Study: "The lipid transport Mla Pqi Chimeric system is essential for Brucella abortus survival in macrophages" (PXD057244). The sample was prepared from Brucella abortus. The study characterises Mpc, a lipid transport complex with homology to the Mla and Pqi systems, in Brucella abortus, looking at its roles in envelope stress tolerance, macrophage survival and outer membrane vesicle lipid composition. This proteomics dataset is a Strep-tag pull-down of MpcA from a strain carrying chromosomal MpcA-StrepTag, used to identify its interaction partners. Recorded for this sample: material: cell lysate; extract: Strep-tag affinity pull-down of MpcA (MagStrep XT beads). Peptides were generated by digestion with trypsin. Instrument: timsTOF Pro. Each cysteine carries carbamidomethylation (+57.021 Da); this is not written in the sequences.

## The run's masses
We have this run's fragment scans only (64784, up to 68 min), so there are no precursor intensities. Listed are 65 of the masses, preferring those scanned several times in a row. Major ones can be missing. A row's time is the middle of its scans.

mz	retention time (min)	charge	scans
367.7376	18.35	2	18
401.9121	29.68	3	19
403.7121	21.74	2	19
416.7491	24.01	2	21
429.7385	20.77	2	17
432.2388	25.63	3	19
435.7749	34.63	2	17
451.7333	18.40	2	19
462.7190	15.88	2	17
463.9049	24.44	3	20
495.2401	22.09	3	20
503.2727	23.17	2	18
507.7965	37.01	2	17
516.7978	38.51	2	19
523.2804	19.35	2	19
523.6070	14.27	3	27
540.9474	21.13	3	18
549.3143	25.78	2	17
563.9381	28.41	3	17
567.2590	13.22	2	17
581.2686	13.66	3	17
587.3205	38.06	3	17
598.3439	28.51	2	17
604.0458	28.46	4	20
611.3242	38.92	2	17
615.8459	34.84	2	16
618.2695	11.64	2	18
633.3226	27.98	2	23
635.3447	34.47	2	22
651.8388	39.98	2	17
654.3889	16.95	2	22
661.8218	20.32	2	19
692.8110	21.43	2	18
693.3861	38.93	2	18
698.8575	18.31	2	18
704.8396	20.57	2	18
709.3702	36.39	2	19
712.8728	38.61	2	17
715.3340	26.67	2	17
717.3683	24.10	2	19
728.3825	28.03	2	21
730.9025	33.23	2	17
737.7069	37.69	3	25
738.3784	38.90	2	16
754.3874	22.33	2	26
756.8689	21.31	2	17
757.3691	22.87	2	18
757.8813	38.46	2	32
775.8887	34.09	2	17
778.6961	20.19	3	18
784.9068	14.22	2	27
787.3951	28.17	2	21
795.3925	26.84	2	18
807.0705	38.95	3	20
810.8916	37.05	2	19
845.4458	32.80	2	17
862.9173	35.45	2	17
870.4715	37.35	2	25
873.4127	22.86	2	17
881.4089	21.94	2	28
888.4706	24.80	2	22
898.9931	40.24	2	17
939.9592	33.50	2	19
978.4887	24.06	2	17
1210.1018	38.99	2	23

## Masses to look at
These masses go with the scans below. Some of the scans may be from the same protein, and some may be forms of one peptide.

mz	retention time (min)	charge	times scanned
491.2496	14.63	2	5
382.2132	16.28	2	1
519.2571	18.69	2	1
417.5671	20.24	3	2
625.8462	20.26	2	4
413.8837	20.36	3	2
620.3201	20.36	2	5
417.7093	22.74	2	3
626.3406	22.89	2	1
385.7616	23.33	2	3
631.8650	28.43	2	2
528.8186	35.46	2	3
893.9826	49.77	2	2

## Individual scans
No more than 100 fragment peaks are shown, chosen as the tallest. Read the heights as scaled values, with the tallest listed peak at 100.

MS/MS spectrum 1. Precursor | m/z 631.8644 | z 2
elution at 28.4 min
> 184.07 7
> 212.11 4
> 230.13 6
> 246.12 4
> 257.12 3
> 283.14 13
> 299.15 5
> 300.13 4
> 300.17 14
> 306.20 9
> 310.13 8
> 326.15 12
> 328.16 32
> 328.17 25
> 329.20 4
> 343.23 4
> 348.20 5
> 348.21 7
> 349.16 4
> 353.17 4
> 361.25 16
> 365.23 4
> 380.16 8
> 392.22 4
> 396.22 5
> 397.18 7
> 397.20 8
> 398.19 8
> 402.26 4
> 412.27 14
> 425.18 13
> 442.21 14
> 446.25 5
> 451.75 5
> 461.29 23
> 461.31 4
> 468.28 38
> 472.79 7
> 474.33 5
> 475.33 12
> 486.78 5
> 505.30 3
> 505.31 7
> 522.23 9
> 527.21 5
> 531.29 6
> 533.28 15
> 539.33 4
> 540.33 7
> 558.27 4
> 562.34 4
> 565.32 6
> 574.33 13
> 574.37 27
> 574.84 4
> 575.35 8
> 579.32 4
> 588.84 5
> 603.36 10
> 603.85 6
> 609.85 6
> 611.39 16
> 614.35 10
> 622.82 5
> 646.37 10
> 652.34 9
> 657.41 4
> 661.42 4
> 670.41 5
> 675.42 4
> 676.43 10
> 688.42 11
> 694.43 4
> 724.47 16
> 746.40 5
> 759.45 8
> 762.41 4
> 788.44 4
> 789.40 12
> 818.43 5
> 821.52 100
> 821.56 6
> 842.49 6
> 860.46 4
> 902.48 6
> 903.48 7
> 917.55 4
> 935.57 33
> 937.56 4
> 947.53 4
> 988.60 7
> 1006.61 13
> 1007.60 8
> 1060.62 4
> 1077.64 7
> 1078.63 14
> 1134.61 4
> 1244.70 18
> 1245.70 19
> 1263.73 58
What each peak is: 821.52 -> y7 | 468.28 -> y8(2+) | 935.57 -> y8 | 328.16 -> b5 | 574.37 -> int PIHIL | 461.29 -> int PIHI | 611.39 -> y5 | 361.25 -> y3 | 724.47 -> y6 | 442.21 -> b6 | 1006.61 -> y9 | 425.18 -> b6-NH3 | 283.14 -> int ANP | 789.40 -> b9 | 603.36 -> y12(2+) | 652.34 -> b8 | 522.23 -> b7-NH3 | 1077.64 -> y10 | 988.60 -> y9-H2O | 903.48 -> b10 13C | 902.48 -> b10 | 451.75 -> b10(2+) | 396.22 -> int ANPI | 474.33 -> y4 | 539.33 -> y10(2+) | 1060.62 -> y10-NH3 | 574.84 -> y11(2+) | 402.26 -> y7-H2O(2+) | 675.42 -> int PIHILT | 343.23 -> y3-H2O | 917.55 -> y8-H2O | 257.12 -> b4
Peptide: GGAAANPIHILTK
Certainty: 0.99
Next best: none in contention
From: Peptidase, M20/M25/M40 family (BruAb1_0118, Q57FQ0)

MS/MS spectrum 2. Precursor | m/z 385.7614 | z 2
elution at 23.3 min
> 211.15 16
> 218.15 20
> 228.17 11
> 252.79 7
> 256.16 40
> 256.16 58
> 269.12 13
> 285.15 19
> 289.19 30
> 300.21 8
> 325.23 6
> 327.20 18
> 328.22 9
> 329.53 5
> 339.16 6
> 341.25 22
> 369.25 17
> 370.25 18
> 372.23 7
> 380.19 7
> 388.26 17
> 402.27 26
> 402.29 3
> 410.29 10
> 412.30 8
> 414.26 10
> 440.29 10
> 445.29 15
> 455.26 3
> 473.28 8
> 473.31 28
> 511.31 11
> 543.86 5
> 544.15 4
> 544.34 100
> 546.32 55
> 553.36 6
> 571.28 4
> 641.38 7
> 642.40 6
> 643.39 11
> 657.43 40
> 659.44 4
What each peak is: 544.34 -> y6 | 256.16 -> int LAA | 657.43 -> y7 | 289.19 -> y3 | 473.31 -> y5 | 402.27 -> y4 | 341.25 -> a4 | 218.15 -> y2 | 327.20 -> int AAIA | 369.25 -> b4 | 553.36 -> b6
Peptide: ILAAIAAK
Certainty: 0.99
Next best: none in contention
From: Peptidase, M20/M25/M40 family (BruAb1_0118, Q57FQ0)

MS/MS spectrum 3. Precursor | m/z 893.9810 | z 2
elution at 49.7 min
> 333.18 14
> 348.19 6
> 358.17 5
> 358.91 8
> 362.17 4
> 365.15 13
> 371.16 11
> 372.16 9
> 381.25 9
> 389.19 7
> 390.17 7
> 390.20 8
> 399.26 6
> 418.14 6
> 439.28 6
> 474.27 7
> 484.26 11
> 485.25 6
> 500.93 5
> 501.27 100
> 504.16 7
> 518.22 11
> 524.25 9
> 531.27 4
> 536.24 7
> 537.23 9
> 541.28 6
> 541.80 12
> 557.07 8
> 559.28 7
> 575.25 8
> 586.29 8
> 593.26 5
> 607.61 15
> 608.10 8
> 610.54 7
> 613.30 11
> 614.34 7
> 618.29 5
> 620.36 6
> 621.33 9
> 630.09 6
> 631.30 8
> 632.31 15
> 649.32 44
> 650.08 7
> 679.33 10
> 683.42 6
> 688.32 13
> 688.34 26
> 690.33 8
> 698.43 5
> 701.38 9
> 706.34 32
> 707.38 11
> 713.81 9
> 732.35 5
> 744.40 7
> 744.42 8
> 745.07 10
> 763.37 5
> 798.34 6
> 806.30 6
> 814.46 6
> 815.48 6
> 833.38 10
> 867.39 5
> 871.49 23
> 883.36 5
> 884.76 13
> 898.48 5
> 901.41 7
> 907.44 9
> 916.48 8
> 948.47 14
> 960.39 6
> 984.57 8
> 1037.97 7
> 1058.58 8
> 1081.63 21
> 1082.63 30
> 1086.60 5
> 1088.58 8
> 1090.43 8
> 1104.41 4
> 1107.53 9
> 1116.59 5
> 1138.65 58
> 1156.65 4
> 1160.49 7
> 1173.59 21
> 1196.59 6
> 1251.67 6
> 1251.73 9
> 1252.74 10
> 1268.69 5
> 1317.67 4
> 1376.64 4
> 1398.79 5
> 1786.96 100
What each peak is: 1786.96 -> prec | 501.27 -> y5 | 1138.65 -> y12 | 649.32 -> b6 | 706.34 -> b7 | 688.34 -> b7-H2O | 871.49 -> y9 | 1081.63 -> y11 | 333.18 -> y3 | 371.16 -> b4-H2O | 518.22 -> b5-H2O | 1252.74 -> y13 13C | 1251.73 -> y13 | 701.38 -> y7 | 916.48 -> b9 | 631.30 -> b6-H2O | 984.57 -> y10 | 1058.58 -> a11 | 536.24 -> b5 | 348.19 -> int SFL | 814.46 -> y8 | 1268.69 -> b13-H2O | 898.48 -> b9-H2O | 1086.60 -> b11 | 1398.79 -> y14
Peptide: TAESFLGPIGLSIPAGEK
Certainty: 0.99
Next best: none in contention
From: Peptidase, M20/M25/M40 family (BruAb1_0118, Q57FQ0)

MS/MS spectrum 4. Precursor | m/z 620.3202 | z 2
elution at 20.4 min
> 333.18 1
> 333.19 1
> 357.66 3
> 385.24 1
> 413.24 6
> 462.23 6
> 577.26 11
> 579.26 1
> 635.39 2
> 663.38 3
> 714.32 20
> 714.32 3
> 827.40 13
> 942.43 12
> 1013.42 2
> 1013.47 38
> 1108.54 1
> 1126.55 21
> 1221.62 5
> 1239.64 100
What each peak is: 1239.64 -> prec | 1013.47 -> y9 | 1126.55 -> y10 | 714.32 -> y6 | 827.40 -> y7 | 942.43 -> y8 | 577.26 -> y5 | 413.24 -> b4 | 462.23 -> y4 | 357.66 -> y6(2+) | 663.38 -> b6 | 635.39 -> a6 | 385.24 -> a4 | 1108.54 -> y10-H2O | 333.19 -> y3
Peptide: ILADLHDETGR
Certainty: 0.99
Next best: none in contention
From: Peptidase, M20/M25/M40 family (BruAb1_0118, Q57FQ0)

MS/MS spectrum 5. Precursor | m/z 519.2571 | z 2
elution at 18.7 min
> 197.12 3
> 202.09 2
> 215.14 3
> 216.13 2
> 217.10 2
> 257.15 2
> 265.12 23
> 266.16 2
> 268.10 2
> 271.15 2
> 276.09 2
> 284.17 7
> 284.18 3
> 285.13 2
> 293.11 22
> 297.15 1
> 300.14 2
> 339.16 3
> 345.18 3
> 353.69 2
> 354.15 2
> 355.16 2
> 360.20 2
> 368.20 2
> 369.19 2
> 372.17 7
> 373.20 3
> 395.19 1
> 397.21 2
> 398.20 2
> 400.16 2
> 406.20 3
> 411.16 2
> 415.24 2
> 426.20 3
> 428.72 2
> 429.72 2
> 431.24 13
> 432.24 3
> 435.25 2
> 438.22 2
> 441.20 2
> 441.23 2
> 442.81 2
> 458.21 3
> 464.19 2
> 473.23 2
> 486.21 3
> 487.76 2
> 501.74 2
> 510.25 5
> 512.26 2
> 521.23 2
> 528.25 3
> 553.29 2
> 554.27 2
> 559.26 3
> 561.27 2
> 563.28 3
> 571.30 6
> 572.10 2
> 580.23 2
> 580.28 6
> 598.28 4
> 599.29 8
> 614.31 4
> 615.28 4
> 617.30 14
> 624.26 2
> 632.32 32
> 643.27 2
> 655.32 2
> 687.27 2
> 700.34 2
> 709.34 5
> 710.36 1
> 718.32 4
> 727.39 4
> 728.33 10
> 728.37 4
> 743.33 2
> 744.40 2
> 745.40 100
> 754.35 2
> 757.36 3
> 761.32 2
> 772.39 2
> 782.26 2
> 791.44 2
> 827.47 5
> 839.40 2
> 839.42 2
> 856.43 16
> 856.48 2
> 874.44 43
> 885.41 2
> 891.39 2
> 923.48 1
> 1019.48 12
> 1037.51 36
What each peak is: 745.40 -> y6 | 874.44 -> y7 | 632.32 -> y5 | 265.12 -> a2 | 293.11 -> b2 | 856.43 -> y7-H2O | 431.24 -> y3 | 372.17 -> int SFH | 284.17 -> y2 | 510.25 -> prec-H2O(2+) | 728.37 -> y6-NH3 | 727.39 -> y6-H2O | 615.28 -> y5-NH3 | 614.31 -> y5-H2O | 373.20 -> y6(2+) | 406.20 -> b3 | 754.35 -> b6 | 354.15 -> int SFH-H2O | 891.39 -> b7 | 428.72 -> y7-H2O(2+)
Peptide: YELNSFHK
Certainty: 0.99
Next best: none in contention
From: Peptidase, M20/M25/M40 family (BruAb1_0118, Q57FQ0)

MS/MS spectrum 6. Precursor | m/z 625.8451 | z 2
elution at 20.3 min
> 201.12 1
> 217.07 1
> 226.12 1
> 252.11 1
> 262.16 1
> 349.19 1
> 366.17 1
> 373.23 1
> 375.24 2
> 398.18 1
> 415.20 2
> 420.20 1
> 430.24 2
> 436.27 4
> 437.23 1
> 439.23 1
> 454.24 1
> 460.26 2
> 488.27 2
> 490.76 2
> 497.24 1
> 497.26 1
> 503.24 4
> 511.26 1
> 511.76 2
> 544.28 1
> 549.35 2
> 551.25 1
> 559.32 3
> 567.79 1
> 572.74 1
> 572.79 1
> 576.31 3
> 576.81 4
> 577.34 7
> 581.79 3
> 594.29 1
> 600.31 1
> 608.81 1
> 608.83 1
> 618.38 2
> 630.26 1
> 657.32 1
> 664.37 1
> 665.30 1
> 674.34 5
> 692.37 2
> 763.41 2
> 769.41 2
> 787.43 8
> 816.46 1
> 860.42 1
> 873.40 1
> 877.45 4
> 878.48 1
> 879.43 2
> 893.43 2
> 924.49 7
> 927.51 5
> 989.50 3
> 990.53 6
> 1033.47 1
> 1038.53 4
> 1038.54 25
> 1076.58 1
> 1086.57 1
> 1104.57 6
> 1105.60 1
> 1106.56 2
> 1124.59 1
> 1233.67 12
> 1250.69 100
What each peak is: 1250.69 -> prec | 1038.54 -> y9 | 787.43 -> y7 | 577.34 -> b5 | 924.49 -> y8 | 1104.57 -> b10 | 990.53 -> b9 | 674.34 -> y6 | 877.45 -> b8 | 559.32 -> y5 | 576.31 -> y10(2+) | 549.35 -> a5 | 763.41 -> b7 | 692.37 -> b6 | 366.17 -> int HLD | 454.24 -> y8-NH3(2+) | 511.26 -> y9-NH3(2+) | 544.28 -> b10-NH3(2+) | 439.23 -> b8(2+) | 860.42 -> b8-NH3 | 567.79 -> y10-NH3(2+) | 1086.57 -> b10-H2O | 657.32 -> y6-NH3 | 1076.58 -> a10
Peptide: VLNHLDANLNK
Certainty: 0.99
Next best: none in contention
From: Peptidase, M20/M25/M40 family (BruAb1_0118, Q57FQ0)

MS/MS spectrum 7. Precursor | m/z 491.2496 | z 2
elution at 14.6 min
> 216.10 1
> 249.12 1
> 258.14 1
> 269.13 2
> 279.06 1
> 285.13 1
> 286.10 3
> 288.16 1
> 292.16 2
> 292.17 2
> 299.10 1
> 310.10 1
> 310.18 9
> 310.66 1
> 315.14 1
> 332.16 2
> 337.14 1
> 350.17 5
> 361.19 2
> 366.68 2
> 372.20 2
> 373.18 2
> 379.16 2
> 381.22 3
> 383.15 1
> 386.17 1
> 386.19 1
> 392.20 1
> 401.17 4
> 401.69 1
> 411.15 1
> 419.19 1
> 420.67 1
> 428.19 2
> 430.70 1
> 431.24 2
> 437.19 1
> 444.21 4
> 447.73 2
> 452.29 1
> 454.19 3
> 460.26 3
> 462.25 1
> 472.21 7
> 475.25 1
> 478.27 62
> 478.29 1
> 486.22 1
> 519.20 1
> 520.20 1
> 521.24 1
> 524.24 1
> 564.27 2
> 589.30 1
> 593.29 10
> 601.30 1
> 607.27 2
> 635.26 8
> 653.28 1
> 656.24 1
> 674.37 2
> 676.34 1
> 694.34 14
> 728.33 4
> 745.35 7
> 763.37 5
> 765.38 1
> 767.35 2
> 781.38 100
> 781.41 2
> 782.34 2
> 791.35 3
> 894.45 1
What each peak is: 781.38 -> y7 | 478.27 -> y4 | 694.34 -> y6 | 593.29 -> y5 | 310.18 -> y2 | 763.37 -> y7-H2O | 401.17 -> int STDP | 381.22 -> y3 | 460.26 -> y4-H2O | 332.16 -> int PAY | 447.73 -> y8(2+) | 292.17 -> y2-H2O | 894.45 -> y8 | 486.22 -> b5-H2O | 288.16 -> b3
Peptide: SISTDPAYK
Certainty: 0.99
Next best: none in contention
From: Peptidase, M20/M25/M40 family (BruAb1_0118, Q57FQ0)

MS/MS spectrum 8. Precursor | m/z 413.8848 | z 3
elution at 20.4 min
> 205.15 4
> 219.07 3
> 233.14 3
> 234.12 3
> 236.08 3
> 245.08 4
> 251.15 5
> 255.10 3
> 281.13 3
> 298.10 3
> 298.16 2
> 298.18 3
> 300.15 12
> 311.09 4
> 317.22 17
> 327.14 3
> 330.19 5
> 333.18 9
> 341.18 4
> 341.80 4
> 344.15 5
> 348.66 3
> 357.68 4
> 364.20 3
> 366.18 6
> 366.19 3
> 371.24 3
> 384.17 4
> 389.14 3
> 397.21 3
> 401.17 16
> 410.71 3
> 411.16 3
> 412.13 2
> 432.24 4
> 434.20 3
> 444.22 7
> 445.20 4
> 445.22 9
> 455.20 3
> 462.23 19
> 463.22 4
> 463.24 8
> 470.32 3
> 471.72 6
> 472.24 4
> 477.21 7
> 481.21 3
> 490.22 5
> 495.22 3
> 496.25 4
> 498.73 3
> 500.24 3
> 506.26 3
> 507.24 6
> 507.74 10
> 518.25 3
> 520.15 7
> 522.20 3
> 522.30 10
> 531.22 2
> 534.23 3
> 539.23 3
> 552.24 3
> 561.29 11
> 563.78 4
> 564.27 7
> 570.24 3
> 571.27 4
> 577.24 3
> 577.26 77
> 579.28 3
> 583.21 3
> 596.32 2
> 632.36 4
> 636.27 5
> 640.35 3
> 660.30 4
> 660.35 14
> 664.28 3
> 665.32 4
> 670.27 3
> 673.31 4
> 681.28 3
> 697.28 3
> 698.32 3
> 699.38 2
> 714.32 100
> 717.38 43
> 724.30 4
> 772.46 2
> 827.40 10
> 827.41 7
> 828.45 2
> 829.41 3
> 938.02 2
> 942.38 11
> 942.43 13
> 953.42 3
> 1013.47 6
Same neutral mass as scan 4, at another charge and at about the same time. Shared peaks include scan 4's y3, y4, y5, y6, y7, y8 and y9.
What each peak is: 714.32 -> y6 | 577.26 -> y5 | 462.23 -> y4 | 942.43 -> y8 | 300.15 -> int LAD | 827.40 -> y7 | 333.18 -> y3 | 445.22 -> b8-H2O(2+) | 444.22 -> y4-H2O | 1013.47 -> y9 | 507.24 -> y9(2+) | 366.18 -> int DLH | 471.72 -> y8(2+) | 251.15 -> int LH | 445.20 -> y4-NH3 | 563.78 -> y10(2+) | 348.66 -> y6-H2O(2+) | 697.28 -> y6-NH3 | 498.73 -> y9-NH3(2+) | 495.22 -> int LHDE
Peptide: ILADLHDETGR
Certainty: 0.99
Next best: none in contention
From: Peptidase, M20/M25/M40 family (BruAb1_0118, Q57FQ0)

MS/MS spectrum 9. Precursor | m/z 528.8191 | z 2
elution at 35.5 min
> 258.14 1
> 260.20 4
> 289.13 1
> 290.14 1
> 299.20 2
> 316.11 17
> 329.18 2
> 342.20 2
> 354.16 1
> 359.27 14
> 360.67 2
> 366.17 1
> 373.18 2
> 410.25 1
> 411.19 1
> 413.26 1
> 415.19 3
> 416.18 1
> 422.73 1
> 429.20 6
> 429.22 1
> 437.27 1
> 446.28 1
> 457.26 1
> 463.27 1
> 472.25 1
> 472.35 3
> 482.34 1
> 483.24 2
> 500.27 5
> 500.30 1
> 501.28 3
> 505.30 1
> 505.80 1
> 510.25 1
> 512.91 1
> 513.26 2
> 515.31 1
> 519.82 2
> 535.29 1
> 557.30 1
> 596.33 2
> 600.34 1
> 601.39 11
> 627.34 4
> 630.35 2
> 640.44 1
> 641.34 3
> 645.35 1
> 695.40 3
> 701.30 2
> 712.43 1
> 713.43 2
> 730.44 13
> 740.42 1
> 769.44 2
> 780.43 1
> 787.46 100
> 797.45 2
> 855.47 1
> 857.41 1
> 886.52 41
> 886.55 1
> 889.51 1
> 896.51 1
What each peak is: 787.46 -> y7 | 886.52 -> y8 | 316.11 -> int GEE | 359.27 -> y3 | 730.44 -> y6 | 601.39 -> y5 | 429.20 -> int GEEI | 260.20 -> y2 | 472.35 -> y4 | 769.44 -> y7-H2O | 519.82 -> prec-H2O(2+) | 342.20 -> int EIV | 712.43 -> y6-H2O
Peptide: GLVGEEIVIK
Certainty: 0.99
Next best: none in contention
From: Peptidase, M20/M25/M40 family (BruAb1_0118, Q57FQ0)

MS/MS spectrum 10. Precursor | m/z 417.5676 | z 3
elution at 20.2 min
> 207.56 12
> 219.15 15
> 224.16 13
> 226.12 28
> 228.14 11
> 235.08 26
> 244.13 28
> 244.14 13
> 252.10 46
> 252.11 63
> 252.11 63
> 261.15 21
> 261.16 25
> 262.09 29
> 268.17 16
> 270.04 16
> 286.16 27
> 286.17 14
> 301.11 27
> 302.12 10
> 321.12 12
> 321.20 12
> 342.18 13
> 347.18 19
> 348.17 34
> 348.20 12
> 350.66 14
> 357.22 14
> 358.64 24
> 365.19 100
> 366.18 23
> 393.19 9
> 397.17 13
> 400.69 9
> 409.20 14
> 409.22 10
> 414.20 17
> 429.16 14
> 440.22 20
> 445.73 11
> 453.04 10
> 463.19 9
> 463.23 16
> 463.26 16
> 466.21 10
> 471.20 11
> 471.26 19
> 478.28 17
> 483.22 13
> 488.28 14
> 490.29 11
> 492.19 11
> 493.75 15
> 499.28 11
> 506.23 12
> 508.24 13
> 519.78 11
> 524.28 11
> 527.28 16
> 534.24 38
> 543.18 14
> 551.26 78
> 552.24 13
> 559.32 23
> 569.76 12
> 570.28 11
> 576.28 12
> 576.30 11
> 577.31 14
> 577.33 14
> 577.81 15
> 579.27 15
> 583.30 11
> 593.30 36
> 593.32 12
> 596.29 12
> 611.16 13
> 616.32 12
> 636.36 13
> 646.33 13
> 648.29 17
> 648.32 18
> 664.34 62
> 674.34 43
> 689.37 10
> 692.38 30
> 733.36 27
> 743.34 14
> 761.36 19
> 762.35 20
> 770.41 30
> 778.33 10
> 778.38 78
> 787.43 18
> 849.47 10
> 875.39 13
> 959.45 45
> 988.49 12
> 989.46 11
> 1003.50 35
Same neutral mass as scan 6, at another charge and at about the same time. The peaks in common include that scan's b6, y5, y6, y7 and y10(2+).
What each peak is: 674.34 -> y6 | 692.38 -> b6 | 770.41 -> y7-NH3 | 244.13 -> y2-NH3 | 261.16 -> y2 | 559.32 -> y5 | 471.26 -> y4-NH3 | 787.43 -> y7 | 357.22 -> y3-NH3 | 488.28 -> y4 | 519.78 -> y9(2+) | 576.30 -> y10(2+)
Peptide: VLNHLDANLNK
Certainty: 0.90
Next best: none in contention
From: Peptidase, M20/M25/M40 family (BruAb1_0118, Q57FQ0)

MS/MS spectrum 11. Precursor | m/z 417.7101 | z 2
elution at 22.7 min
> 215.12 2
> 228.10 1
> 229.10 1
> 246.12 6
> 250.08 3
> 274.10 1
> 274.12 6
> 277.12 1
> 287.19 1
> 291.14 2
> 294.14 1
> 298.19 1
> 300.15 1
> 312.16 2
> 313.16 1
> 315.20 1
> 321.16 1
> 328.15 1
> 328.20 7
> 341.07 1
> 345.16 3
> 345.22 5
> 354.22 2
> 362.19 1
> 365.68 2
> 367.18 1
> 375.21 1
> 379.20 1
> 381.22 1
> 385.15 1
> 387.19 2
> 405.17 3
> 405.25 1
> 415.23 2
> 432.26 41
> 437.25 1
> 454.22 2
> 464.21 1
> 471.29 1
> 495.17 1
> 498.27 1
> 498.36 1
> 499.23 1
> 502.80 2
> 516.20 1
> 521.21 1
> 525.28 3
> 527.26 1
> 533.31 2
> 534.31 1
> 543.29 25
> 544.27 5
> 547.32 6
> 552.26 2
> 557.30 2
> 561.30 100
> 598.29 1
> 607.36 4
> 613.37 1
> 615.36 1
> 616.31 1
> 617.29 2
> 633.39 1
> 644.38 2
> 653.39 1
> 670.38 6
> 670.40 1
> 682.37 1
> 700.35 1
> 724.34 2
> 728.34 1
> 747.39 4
What each peak is: 561.30 -> y5 | 432.26 -> y4 | 543.29 -> y5-H2O | 328.20 -> y3-NH3 | 246.12 -> a2 | 274.12 -> b2 | 345.22 -> y3 | 544.27 -> y5-NH3 | 747.39 -> y6 | 415.23 -> y4-NH3 | 365.68 -> y6-NH3(2+) | 215.12 -> y2-NH3 | 385.15 -> b3-H2O
Peptide: SWESLGR
Certainty: 0.99
Next best: none in contention
From: Peptidase, M20/M25/M40 family (BruAb1_0118, Q57FQ0)

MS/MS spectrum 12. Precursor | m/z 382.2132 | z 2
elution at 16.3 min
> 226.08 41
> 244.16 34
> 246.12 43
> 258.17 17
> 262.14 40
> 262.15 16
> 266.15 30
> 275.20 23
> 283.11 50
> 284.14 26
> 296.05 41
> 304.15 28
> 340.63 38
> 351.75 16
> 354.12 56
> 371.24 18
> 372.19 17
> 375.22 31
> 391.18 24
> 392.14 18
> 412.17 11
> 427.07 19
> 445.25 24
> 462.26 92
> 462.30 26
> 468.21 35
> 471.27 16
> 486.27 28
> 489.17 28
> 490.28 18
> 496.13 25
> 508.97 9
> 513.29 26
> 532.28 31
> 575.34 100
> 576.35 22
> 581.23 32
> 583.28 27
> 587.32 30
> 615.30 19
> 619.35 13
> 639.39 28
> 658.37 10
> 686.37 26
What each peak is: 575.34 -> y5 | 462.26 -> y4 | 262.14 -> y2 | 375.22 -> y3 | 658.37 -> y6-H2O
Peptide: STLSLDK
Certainty: 0.98
Next best: none in contention
From: Peptidase, M20/M25/M40 family (BruAb1_0118, Q57FQ0)

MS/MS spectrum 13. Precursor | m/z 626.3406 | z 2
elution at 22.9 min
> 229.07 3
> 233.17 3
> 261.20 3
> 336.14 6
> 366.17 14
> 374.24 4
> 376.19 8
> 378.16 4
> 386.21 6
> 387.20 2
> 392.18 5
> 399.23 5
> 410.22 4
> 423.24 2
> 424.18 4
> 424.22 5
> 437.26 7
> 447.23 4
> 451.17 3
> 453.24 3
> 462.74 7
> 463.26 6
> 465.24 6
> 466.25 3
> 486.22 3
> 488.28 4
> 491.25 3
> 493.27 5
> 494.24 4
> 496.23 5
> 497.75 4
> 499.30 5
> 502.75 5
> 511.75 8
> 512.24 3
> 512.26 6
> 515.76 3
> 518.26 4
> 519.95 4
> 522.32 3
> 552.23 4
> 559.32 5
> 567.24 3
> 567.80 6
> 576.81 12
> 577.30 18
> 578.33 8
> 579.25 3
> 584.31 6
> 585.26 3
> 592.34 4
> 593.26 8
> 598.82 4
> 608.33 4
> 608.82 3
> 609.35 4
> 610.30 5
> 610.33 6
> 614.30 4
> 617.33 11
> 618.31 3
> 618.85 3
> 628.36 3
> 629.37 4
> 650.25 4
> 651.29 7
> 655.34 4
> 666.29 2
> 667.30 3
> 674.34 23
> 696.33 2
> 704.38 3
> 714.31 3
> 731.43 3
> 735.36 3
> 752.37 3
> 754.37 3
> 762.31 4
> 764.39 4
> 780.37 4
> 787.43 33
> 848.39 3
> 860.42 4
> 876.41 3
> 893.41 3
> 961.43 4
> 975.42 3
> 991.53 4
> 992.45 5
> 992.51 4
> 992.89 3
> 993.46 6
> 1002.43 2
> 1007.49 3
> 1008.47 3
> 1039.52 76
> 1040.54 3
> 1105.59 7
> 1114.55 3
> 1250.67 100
Against scan 10, the neutral mass is about 0.99 Da heavier. Recurring here: that scan's y4, y5, y6 and y7.
What each peak is: 1039.52 -> y9 | 787.43 -> y7 | 674.34 -> y6 | 366.17 -> int LN(deam)H | 576.81 -> y10(2+) | 617.33 -> prec-H2O(2+) | 578.33 -> b5 | 511.75 -> y9-NH3(2+) | 462.74 -> y8(2+) | 465.24 -> b4 | 567.80 -> y10-H2O(2+) | 559.32 -> y5 | 764.39 -> b7 | 374.24 -> y3 | 991.53 -> b9 | 447.23 -> b4-H2O | 860.42 -> b8-H2O | 488.28 -> y4
Peptide: VLN(deam)HLDANLNK
Certainty: 0.99
Next best: none in contention
From: Peptidase, M20/M25/M40 family (BruAb1_0118, Q57FQ0)

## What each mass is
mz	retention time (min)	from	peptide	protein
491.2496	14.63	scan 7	SISTDPAYK	Peptidase, M20/M25/M40 family (Q57FQ0)
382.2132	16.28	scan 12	STLSLDK	Peptidase, M20/M25/M40 family (Q57FQ0)
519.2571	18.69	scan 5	YELNSFHK	Peptidase, M20/M25/M40 family (Q57FQ0)
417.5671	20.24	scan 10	VLNHLDANLNK	Peptidase, M20/M25/M40 family (Q57FQ0)
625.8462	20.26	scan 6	VLNHLDANLNK	Peptidase, M20/M25/M40 family (Q57FQ0)
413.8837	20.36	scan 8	ILADLHDETGR	Peptidase, M20/M25/M40 family (Q57FQ0)
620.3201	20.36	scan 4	ILADLHDETGR	Peptidase, M20/M25/M40 family (Q57FQ0)
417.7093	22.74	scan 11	SWESLGR	Peptidase, M20/M25/M40 family (Q57FQ0)
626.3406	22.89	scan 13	VLN(deam)HLDANLNK	Peptidase, M20/M25/M40 family (Q57FQ0)
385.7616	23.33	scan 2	ILAAIAAK	Peptidase, M20/M25/M40 family (Q57FQ0)
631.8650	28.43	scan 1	GGAAANPIHILTK	Peptidase, M20/M25/M40 family (Q57FQ0)
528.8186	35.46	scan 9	GLVGEEIVIK	Peptidase, M20/M25/M40 family (Q57FQ0)
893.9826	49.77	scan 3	TAESFLGPIGLSIPAGEK	Peptidase, M20/M25/M40 family (Q57FQ0)

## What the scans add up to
- Scans 1, 2, 3, 4, 5, 6, 7, 8, 9, 10, 11, 12 and 13: 10 peptides of Peptidase, M20/M25/M40 family (BruAb1_0118, Q57FQ0). These scans cover residues 2-19, 32-40, 211-220, 232-255, 275-299, 447-454 and 462-469 of its 471 residues.